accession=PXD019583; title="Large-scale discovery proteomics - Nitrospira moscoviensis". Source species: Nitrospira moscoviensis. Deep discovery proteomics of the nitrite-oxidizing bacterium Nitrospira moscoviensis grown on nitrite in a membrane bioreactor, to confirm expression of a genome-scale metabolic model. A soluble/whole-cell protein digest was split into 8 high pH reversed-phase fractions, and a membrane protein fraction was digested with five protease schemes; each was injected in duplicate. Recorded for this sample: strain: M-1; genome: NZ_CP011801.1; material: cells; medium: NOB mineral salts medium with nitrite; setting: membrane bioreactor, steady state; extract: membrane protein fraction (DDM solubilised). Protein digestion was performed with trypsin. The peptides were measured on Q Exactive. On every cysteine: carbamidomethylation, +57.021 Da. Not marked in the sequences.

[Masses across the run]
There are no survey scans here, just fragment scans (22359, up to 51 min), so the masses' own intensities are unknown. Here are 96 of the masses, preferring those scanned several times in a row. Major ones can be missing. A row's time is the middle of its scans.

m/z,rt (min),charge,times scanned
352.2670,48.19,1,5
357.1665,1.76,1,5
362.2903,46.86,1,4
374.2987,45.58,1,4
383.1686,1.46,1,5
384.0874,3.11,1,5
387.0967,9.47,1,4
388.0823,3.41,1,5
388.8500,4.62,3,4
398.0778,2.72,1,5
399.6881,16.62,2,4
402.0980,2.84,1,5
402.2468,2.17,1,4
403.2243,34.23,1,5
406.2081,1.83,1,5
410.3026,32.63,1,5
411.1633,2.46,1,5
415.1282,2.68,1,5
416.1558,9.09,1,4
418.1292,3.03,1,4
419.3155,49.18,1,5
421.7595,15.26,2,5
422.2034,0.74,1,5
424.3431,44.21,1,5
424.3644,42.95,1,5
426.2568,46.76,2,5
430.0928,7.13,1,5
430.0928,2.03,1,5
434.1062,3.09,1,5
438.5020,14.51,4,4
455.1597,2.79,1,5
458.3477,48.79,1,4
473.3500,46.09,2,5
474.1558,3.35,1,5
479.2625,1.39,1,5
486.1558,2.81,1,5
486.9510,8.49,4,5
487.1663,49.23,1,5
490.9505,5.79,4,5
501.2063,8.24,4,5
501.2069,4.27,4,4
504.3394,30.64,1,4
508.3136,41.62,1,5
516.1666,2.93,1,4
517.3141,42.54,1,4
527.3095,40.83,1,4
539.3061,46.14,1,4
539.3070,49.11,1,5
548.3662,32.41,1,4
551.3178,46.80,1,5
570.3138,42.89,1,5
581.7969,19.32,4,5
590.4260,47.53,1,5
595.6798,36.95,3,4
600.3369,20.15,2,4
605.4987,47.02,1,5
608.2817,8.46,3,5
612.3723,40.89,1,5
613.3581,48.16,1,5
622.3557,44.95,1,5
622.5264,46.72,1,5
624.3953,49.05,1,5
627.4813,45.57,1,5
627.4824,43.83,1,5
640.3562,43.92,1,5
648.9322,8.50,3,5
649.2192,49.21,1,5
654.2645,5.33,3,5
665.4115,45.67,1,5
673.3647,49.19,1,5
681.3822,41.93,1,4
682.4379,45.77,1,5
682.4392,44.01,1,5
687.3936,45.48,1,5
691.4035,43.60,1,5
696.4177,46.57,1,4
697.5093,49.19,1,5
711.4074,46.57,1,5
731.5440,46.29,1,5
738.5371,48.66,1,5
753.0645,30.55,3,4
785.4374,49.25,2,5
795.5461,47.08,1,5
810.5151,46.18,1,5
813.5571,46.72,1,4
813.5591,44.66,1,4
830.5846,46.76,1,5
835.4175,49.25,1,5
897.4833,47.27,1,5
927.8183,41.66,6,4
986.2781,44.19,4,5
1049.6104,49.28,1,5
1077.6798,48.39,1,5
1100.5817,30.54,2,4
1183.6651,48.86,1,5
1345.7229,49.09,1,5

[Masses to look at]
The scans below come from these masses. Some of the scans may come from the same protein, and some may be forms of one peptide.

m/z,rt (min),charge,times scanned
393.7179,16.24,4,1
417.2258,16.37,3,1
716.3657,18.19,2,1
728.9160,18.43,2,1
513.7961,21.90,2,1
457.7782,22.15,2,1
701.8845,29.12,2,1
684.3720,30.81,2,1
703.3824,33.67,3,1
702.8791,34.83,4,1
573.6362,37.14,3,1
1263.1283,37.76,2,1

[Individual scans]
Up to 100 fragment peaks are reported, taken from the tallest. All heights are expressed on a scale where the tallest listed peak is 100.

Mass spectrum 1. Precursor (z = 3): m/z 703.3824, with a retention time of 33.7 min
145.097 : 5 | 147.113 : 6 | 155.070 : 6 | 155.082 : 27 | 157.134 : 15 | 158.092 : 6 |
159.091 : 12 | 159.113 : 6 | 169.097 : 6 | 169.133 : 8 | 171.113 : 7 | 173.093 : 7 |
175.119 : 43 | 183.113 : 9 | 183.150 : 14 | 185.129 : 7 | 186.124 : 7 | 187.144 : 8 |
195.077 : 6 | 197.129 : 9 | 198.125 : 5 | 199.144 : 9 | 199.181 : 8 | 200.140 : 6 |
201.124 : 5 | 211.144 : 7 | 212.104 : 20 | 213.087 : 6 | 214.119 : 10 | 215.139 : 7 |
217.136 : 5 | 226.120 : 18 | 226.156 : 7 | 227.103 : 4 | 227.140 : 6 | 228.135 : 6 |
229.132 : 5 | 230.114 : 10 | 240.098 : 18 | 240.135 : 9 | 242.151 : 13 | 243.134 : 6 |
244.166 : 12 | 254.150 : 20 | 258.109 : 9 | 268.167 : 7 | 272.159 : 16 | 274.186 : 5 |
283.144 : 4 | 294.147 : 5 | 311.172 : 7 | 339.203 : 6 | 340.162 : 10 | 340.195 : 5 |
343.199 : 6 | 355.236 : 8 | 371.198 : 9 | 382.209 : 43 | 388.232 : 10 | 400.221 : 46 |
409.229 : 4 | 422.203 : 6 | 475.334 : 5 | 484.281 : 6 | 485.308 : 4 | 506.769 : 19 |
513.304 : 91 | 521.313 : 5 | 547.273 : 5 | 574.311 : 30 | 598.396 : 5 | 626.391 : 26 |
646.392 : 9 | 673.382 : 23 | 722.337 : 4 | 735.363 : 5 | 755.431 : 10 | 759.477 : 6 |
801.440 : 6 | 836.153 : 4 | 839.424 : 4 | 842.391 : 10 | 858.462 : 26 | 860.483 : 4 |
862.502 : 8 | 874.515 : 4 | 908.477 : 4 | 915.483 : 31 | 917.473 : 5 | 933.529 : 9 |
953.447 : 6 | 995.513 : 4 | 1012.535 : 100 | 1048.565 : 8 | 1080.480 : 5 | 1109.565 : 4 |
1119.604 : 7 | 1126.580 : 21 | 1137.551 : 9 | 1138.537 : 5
Fragment assignments: 175.119: y1 +R | 274.186: y2 +V | 185.129: b2 +AL | 272.159: b3 +S | 400.221: b4 +Q | 513.304: b5 +I | 626.391: b6 +L | 158.092: y1-NH3 | 254.150: b3-H2O | 382.209: b4-H2O | 157.134: a2 | 244.166: a3 | 485.308: a5 | 598.396: a6 | 240.098: internal-GAE-H2O | 258.109: internal-GAE | 339.203: internal-PLQ | 355.236: internal-QIL
Suggested sequence: ALSQILLPLQGAEDADQAVR 0.90

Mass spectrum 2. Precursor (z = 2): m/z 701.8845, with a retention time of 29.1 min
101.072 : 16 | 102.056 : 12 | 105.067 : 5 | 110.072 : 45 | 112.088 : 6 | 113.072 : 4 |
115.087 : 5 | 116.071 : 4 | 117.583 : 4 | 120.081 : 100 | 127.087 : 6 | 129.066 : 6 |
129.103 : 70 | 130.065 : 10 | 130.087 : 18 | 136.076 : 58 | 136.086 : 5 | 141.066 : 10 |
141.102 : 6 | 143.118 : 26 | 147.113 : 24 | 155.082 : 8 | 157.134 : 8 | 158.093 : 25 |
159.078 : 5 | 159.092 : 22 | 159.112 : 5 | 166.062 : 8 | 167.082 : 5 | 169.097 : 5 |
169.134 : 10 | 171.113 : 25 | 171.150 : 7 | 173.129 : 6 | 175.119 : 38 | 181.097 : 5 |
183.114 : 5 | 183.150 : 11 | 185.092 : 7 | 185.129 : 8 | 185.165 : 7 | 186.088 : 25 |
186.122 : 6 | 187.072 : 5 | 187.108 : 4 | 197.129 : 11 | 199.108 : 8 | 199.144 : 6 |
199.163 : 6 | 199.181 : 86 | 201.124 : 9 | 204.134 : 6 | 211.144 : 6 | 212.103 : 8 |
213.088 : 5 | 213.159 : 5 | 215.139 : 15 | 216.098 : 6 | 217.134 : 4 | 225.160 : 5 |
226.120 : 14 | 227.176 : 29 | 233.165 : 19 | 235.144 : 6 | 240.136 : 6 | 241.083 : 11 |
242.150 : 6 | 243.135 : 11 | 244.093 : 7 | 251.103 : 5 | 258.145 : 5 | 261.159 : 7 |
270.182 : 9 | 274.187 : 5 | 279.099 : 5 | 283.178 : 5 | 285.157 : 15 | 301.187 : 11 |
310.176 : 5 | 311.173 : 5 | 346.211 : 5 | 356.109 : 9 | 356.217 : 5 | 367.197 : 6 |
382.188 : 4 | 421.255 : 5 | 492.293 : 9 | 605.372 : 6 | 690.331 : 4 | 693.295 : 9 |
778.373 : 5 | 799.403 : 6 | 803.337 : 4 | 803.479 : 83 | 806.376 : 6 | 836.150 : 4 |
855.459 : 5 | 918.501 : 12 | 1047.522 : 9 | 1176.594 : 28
Fragment assignments: 175.119: y1 +R | 274.187: y2 +V | 421.255: y3 +F | 492.293: y4 +A | 605.372: y5 +L | 803.479: y7 +PT | 918.501: y8 +D | 1176.594: y10 +EE | 227.176: b2 +LI | 356.217: b3 +E | 158.093: y1-NH3 | 199.181: a2 | 102.056: Imm-E | 112.088: Imm-R-NH3 | 120.081: Imm-F
Suggested sequence: LIEEDPTLAFVR 0.99

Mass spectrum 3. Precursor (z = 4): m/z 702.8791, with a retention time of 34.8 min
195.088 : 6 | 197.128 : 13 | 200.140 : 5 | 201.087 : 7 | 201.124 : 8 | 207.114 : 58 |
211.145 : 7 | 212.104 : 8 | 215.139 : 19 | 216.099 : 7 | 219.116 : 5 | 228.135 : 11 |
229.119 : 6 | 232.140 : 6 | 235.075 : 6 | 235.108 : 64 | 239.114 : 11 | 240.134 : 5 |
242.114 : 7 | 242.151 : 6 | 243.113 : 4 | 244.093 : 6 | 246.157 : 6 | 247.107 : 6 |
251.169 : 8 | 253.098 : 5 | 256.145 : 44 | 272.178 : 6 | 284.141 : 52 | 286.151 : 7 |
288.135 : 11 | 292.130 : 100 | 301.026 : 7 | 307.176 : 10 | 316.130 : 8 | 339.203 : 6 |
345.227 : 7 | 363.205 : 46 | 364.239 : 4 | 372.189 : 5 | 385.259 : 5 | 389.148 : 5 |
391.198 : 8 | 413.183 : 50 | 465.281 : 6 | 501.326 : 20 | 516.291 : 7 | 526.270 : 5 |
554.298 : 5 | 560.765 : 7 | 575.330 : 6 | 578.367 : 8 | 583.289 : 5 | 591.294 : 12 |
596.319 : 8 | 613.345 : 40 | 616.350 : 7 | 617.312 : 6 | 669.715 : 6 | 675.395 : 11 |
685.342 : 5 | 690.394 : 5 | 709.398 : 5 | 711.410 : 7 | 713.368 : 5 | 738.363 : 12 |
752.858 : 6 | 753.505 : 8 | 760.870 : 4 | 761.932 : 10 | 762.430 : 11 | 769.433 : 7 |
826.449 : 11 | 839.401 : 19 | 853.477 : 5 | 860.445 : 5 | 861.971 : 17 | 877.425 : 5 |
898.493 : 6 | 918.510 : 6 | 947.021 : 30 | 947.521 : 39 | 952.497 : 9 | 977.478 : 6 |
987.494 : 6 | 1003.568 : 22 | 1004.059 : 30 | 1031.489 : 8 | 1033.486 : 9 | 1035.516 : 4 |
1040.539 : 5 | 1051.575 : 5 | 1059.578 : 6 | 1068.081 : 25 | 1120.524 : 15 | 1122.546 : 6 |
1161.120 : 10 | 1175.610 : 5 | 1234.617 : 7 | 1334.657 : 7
Fragment assignments: 232.140: y2 +GR | 501.326: y4 +LR | 251.169: y4++ | 616.350: y5 +D | 711.410: y12++ | 761.932: y13++ +T | 826.449: y14++ +E | 861.971: y15++ +A | 918.510: y16++ +L | 947.021: y17++ +G | 1003.568: y18++ +L | 1068.081: y19++ +E | 1161.120: y20++ +W | 235.108: b2 +YA | 292.130: b3 +G | 391.198: b4 +V | 877.425: b16++ | 713.368: y6-NH3 | 1059.578: y19-NH3++ | 207.114: a2 | 363.205: a4 | 228.135: internal-AGV | 242.151: internal-GLA | 413.183: internal-PWE | 526.270: internal-PWEL | 583.289: internal-PWELG | 762.430: y13++ isotope | 947.521: y17++ isotope
Suggested sequence: YAGVPWELGLAETHQTLVLNDLRGR 0.99
Probably co-isolated: LLHTLMNESM(ox)VWTLSGHTFWTER, 4+, precursor 702.10. Ions: 465.281: b4 | 578.367: b5 | 591.294: y4 | 738.363: y5 | 839.401: y6 | 952.497: b8 | 1033.486: y8 | 1120.524: y9 | 1334.657: y11

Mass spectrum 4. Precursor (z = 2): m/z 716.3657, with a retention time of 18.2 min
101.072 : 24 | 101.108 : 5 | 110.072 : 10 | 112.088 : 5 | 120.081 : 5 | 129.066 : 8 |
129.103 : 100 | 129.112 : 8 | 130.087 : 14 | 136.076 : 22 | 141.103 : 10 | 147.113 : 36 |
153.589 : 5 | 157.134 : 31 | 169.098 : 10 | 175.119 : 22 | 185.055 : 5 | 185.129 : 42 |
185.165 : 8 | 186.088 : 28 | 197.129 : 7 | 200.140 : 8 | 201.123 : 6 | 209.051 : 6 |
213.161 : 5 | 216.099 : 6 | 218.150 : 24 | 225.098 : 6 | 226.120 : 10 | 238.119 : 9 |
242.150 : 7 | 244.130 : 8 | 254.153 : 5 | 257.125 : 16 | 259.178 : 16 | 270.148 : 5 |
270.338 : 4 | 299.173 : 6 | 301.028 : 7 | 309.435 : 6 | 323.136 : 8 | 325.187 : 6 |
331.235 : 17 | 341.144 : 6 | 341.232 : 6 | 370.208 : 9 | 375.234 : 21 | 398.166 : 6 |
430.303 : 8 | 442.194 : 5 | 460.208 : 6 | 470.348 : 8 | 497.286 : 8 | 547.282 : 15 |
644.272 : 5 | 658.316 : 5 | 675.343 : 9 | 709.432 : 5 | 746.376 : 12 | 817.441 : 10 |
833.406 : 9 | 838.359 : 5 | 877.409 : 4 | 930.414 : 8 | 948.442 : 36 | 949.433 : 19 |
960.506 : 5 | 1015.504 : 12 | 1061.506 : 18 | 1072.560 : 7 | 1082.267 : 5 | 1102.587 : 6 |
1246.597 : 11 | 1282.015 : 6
Fragment assignments: none made
Suggested sequence: no reliable match

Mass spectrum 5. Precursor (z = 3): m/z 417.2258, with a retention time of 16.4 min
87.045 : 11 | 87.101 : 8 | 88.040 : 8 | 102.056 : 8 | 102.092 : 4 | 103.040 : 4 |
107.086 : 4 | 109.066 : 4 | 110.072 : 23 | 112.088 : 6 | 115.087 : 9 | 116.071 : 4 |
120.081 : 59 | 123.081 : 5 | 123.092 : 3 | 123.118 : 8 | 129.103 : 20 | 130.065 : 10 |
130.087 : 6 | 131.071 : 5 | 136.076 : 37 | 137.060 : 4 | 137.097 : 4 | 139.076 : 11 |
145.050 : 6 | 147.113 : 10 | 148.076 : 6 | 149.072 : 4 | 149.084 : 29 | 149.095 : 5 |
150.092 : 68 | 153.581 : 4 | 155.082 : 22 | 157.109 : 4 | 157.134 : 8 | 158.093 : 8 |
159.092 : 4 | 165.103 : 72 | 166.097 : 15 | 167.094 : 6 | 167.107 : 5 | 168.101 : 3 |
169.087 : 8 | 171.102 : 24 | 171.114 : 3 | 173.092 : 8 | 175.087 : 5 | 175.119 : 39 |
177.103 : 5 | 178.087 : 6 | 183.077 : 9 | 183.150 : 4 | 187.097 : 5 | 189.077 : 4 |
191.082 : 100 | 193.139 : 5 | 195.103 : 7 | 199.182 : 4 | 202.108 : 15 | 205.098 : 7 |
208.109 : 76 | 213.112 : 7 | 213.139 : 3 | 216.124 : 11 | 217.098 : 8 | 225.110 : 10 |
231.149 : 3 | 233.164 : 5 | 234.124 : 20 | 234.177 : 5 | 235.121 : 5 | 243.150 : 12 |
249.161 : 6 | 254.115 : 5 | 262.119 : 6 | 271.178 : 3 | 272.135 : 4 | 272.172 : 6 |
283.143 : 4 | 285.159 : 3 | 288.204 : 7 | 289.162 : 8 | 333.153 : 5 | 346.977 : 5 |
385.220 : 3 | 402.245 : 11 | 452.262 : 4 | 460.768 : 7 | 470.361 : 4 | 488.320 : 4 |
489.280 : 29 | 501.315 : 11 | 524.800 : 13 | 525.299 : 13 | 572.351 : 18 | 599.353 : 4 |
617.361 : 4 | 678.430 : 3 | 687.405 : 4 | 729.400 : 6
Fragment assignments: 175.119: y1 +R | 288.204: y2 +I | 488.320: y4 +SI | 617.361: y5 +E | 460.768: y7++ +FR | 489.280: y8++ +G | 524.800: y9++ +A | 157.109: y1-H2O | 158.093: y1-NH3 | 271.178: y2-NH3 | 599.353: y5-H2O | 452.262: y7-NH3++ | 183.077: b2-H2O | 254.115: b3-H2O | 102.056: a1 | 173.092: a2 | 112.088: Imm-R-NH3 | 120.081: Imm-F | 525.299: y9++ isotope
Suggested sequence: EAAGFRESIIR as its M+1 isotope 0.90

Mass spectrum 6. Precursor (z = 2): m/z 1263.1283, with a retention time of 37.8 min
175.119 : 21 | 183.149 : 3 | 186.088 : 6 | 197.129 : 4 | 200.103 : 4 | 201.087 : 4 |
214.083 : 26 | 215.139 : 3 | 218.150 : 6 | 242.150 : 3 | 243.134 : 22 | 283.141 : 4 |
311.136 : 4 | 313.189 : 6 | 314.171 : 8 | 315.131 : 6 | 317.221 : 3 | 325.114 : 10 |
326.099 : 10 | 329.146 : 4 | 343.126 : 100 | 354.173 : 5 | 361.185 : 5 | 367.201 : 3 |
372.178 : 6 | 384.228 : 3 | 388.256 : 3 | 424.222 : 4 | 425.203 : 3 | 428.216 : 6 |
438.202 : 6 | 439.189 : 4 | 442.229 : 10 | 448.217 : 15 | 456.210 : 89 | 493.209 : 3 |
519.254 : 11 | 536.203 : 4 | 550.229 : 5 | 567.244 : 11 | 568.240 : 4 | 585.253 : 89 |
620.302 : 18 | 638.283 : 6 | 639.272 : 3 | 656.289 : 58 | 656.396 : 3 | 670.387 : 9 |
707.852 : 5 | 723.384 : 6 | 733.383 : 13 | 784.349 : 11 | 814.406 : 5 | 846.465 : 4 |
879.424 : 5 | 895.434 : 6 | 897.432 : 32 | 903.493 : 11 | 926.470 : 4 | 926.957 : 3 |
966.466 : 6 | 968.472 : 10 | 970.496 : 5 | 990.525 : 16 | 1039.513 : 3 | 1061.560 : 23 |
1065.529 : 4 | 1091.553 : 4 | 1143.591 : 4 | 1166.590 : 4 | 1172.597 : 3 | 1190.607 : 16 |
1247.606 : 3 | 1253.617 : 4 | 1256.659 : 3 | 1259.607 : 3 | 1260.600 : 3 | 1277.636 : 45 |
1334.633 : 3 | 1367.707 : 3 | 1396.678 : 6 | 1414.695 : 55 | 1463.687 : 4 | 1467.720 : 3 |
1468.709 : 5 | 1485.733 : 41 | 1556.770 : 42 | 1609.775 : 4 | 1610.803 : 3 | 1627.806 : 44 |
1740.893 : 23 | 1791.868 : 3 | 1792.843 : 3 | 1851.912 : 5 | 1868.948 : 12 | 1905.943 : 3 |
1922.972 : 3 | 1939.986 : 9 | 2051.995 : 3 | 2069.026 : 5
Fragment assignments: 218.150: y2 +AK | 317.221: y3 +V | 388.256: y4 +A | 670.387: y7 +PGQ | 1143.591: y11 | 493.209: b4 | 550.229: b5 +G | 1367.707: y13-NH3
Suggested sequence: (pyro)-QSFFGSEDLFQIKDETPGQAVAK 0.90

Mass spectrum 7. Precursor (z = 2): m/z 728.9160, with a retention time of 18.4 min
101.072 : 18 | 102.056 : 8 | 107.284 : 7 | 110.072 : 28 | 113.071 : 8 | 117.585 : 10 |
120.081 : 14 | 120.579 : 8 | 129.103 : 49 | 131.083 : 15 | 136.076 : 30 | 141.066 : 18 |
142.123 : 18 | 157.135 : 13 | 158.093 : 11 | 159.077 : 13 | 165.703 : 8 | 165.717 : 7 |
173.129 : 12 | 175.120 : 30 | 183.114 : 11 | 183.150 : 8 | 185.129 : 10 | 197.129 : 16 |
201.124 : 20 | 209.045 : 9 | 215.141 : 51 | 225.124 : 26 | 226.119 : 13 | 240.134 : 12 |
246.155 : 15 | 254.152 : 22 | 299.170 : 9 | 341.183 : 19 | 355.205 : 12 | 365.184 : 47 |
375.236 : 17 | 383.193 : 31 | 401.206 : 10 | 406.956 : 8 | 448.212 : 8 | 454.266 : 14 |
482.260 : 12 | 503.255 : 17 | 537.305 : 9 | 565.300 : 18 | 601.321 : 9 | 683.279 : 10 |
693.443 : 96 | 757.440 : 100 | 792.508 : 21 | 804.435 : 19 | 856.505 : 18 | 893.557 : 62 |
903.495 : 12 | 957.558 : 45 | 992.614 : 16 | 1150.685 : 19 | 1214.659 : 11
Fragment assignments: 175.120: y1 +R | 757.440: y6 | 856.505: y7 +V | 957.558: y8 +T | 401.206: b4 | 601.321: b6 +VT | 158.093: y1-NH3 | 693.443: y6-CH4SO | 792.508: y7-CH4SO | 893.557: y8-CH4SO | 225.124: b2-H2O | 383.193: b4-H2O | 482.260: b5-H2O | 102.056: a1 | 215.141: a2
Suggested sequence: ELGTVTVPIKM(ox)PR 0.90

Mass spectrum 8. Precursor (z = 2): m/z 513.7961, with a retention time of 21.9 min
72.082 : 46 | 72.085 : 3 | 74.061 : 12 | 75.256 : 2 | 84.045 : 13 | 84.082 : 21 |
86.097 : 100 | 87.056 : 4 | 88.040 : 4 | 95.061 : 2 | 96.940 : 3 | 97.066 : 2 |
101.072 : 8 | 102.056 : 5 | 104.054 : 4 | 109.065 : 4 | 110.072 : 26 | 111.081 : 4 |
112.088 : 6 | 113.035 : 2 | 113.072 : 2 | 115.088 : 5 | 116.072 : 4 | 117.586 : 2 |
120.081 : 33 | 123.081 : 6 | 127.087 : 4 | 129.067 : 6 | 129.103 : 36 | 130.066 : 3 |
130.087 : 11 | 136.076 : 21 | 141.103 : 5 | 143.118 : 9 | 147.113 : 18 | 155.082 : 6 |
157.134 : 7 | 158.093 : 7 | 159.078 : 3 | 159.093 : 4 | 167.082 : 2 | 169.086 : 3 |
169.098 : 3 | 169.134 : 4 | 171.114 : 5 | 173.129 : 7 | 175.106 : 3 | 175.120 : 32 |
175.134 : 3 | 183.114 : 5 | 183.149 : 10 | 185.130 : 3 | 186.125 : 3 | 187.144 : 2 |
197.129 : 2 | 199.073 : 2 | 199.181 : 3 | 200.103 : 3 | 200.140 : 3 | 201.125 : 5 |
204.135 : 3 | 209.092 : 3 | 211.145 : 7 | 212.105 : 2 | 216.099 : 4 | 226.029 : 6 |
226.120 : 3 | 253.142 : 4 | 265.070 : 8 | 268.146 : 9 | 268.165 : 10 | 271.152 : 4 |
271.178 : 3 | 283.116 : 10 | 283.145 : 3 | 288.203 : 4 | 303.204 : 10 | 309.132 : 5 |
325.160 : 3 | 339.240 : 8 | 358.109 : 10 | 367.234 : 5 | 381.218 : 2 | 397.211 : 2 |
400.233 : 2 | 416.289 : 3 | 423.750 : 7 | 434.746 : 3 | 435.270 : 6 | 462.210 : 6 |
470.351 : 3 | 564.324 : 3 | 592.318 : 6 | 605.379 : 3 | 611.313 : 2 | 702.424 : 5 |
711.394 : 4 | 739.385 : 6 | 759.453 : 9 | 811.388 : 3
Fragment assignments: 175.120: y1 +R | 288.203: y2 +L | 435.270: y3 +F | 605.379: y5 +GI | 702.424: y6 +P | 759.453: y7 +G | 268.146: b2 +(pyro)-QR | 325.160: b3 +G | 592.318: b6 +PGI | 739.385: b7 +F | 158.093: y1-NH3 | 271.178: y2-NH3 | 462.210: b5-NH3 | 84.045: a1 | 564.324: a6 | 711.394: a7 | 212.105: internal-GPG | 268.165: internal-PGI | 86.097: Imm-L/I | 101.072: Imm-Q | 112.088: Imm-R-NH3 | 120.081: Imm-F
Suggested sequence: (pyro)-QRGPGIFLR 0.99

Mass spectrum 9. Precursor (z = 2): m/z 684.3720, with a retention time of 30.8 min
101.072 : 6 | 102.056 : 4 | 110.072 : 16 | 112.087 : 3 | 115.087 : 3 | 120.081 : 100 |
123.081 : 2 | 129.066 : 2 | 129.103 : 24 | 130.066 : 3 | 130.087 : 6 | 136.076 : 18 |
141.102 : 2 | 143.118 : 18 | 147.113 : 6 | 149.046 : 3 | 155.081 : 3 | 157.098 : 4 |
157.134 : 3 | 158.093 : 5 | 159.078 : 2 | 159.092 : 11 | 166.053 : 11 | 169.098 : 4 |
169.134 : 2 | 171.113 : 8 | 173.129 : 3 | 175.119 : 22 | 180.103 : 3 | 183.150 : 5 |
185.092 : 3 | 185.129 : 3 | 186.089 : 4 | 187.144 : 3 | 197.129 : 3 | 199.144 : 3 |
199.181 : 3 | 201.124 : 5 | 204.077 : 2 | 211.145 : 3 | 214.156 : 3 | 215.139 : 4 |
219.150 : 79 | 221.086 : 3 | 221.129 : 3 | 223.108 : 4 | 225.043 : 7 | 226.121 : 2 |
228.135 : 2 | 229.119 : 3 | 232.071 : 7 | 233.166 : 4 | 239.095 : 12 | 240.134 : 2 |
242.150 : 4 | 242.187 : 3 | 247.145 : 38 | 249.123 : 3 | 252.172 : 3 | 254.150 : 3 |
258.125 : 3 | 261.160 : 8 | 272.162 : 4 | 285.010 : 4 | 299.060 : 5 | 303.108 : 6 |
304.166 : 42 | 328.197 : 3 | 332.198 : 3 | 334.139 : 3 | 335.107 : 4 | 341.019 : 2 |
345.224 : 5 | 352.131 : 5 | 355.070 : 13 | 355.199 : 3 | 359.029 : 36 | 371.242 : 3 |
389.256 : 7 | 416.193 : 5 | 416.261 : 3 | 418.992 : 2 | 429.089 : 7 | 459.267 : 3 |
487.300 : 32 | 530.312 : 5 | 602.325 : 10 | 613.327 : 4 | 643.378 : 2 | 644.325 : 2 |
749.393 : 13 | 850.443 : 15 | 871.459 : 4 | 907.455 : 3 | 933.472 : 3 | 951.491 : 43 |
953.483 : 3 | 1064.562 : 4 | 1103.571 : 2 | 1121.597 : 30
Fragment assignments: 175.119: y1 +R | 345.224: y3 +GL | 416.261: y4 +A | 487.300: y5 +A | 602.325: y6 +D | 749.393: y7 +F | 850.443: y8 +T | 951.491: y9 +T | 1121.597: y11 +GI | 247.145: b2 +FV | 304.166: b3 +G | 158.093: y1-NH3 | 328.197: y3-NH3 | 933.472: y9-H2O | 219.150: a2 | 101.072: internal-AG-CO | 129.066: internal-AG | 129.103: internal-VG-CO | 143.118: internal-GI-CO | 157.098: internal-VG | 171.113: internal-GI | 187.144: internal-IT-CO | 197.129: internal-IT-H2O | 215.139: internal-IT | 221.129: internal-TF-CO | 242.150: internal-AGL | 249.123: internal-TF | 254.150: internal-GIT-H2O | 272.162: internal-GIT | 334.139: internal-FDA | 112.087: Imm-R-NH3 | 120.081: Imm-F
Suggested sequence: FVGITTFDAAGLR 0.99

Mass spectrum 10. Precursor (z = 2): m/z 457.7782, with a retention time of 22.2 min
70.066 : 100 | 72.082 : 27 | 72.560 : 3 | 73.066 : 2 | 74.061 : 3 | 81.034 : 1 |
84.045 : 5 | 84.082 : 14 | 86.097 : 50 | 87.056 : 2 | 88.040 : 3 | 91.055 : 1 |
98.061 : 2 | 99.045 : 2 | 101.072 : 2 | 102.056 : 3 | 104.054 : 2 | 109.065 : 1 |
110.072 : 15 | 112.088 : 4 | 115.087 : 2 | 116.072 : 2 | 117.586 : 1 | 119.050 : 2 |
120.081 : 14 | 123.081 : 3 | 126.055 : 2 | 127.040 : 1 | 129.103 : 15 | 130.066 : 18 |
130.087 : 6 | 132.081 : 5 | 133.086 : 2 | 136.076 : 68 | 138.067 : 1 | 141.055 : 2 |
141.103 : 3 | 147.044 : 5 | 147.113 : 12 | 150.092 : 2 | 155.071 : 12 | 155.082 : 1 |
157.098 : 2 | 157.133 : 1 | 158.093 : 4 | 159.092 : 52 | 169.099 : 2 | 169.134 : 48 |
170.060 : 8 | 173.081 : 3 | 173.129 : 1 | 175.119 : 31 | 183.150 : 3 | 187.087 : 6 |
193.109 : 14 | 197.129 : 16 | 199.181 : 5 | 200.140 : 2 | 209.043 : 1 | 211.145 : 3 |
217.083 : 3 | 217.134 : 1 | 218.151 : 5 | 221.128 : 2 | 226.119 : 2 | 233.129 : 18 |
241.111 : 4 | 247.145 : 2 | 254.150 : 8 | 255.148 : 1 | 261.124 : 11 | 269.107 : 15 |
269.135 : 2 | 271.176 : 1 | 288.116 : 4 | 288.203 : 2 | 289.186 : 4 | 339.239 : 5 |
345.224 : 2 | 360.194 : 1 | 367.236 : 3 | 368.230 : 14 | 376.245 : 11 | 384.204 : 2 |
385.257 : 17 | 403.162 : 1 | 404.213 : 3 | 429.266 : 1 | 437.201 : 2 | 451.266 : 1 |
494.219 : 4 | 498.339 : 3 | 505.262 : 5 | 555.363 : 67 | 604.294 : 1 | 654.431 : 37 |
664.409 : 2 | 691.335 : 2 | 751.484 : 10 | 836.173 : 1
Fragment assignments: 175.119: y1 +R | 288.203: y2 +I | 385.257: y3 +P | 498.339: y4 +L | 555.363: y5 +G | 654.431: y6 +V | 751.484: y7 +P | 376.245: y7++ | 261.124: b2 +YP | 360.194: b3 +V | 158.093: y1-NH3 | 271.176: y2-NH3 | 368.230: y3-NH3 | 233.129: a2 | 129.103: internal-VG-CO | 157.098: internal-VG | 169.134: internal-PV-CO | 183.150: internal-LP-CO | 197.129: internal-PV | 211.145: internal-LP | 254.150: internal-PVG | 367.236: internal-PVGL | 70.066: Imm-P | 72.082: Imm-V | 86.097: Imm-L/I | 112.088: Imm-R-NH3 | 136.076: Imm-Y
Suggested sequence: YPVGLPIR 0.99

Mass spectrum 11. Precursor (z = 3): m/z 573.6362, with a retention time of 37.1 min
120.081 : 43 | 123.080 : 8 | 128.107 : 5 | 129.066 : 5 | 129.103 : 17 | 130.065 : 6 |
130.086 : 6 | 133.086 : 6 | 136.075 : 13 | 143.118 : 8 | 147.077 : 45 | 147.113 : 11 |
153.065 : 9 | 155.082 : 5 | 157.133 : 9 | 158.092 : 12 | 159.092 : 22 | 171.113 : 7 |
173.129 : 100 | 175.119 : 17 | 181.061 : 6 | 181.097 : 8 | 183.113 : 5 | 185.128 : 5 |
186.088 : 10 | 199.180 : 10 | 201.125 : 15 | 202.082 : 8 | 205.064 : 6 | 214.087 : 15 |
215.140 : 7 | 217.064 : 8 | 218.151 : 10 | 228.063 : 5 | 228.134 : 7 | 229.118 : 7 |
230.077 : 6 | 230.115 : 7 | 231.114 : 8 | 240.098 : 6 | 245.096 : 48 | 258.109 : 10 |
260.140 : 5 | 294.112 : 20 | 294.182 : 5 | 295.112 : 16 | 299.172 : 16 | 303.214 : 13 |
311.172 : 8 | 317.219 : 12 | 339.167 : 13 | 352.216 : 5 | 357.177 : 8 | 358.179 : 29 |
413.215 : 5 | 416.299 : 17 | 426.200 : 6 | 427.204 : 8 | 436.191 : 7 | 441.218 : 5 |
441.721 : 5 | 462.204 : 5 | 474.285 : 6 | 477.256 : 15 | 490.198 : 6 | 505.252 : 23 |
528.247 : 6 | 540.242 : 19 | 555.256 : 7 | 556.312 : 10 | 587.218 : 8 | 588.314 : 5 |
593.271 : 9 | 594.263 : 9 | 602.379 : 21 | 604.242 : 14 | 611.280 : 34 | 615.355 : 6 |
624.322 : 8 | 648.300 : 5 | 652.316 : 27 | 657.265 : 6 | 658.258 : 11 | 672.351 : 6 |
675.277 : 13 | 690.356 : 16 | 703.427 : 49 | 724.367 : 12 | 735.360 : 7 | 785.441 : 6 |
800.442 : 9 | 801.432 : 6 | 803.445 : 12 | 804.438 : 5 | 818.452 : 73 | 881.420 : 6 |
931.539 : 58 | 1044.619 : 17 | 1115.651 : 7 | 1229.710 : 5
Fragment assignments: none made
Suggested sequence: no peptide assigned

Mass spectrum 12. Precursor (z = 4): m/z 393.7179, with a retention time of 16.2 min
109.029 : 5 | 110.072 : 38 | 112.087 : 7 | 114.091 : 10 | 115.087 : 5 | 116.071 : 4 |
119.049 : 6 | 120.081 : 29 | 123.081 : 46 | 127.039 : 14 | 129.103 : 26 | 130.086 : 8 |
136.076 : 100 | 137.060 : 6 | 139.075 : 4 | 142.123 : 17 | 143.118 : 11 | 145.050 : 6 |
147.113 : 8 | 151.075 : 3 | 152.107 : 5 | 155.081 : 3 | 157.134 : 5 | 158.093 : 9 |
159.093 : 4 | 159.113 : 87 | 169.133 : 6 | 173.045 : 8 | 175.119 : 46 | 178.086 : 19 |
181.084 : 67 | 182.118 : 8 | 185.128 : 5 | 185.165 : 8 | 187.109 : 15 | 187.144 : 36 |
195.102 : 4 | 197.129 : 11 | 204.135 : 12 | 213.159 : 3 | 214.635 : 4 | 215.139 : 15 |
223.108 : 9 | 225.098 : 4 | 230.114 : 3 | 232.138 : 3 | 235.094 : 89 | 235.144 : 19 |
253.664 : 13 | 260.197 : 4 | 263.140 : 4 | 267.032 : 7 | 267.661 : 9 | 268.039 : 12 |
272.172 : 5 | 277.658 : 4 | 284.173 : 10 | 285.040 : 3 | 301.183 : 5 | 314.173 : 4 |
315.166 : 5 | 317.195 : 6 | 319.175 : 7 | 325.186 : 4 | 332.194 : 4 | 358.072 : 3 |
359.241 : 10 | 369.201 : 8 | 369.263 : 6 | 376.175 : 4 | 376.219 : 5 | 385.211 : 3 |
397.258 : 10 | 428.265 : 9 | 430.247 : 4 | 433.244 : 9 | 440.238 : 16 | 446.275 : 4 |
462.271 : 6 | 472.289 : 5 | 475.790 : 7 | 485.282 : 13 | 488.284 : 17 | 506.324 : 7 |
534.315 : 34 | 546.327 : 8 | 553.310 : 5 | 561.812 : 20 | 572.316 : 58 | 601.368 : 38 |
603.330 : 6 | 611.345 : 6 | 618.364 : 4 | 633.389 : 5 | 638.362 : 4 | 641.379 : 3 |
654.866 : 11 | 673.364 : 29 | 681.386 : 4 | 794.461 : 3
Fragment assignments: 175.119: y1 +R | 369.201: y3 +GH | 440.238: y4 +A | 681.386: y6 +QI | 794.461: y7 +I | 475.790: y8++ +R | 561.812: y10++ +GD | 611.345: y11++ +V | 654.866: y12++ +S | 263.140: b2 +VY | 158.093: y1-NH3 | 235.144: a2 | 110.072: Imm-H | 112.087: Imm-R-NH3 | 136.076: Imm-Y
Suggested sequence: VYSVGDRIQIAGHR as its M+1 isotope 0.95

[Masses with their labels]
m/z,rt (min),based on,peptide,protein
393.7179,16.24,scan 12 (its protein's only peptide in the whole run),VYSVGDRIQIAGHR as its M+1 isotope,Mechanosensitive ion channel family protein (A0A0K2GJQ5) (rests on one peptide)
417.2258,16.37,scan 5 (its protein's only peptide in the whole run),EAAGFRESIIR as its M+1 isotope,RDD domain-containing protein (A0A0K2G9M6) (rests on one peptide)
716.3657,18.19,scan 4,unknown,-
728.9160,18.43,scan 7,ELGTVTVPIKM(ox)PR,rplI
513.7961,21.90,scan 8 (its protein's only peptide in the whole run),(pyro)-QRGPGIFLR,rnpA (rests on one peptide)
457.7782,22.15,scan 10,YPVGLPIR,Uncharacterized protein (A0A0K2GFG2)
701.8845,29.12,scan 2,LIEEDPTLAFVR,fusA
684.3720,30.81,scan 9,FVGITTFDAAGLR,Lipoprotein (A0A0K2GBP1)
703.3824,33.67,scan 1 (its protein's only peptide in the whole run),ALSQILLPLQGAEDADQAVR,Putative Universal stress protein (A0A0K2GGY3) (rests on one peptide)
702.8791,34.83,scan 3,YAGVPWELGLAETHQTLVLNDLRGR,gltB
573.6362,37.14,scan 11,unknown,-
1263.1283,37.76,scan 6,(pyro)-QSFFGSEDLFQIKDETPGQAVAK,Lipoprotein (A0A0K2GBP1)

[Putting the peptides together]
- Scans 6 and 9: 2 peptides of Lipoprotein (NITMOv2_1951, A0A0K2GBP1). These scans cover residues 61-83 and 185-197 of its 211 residues.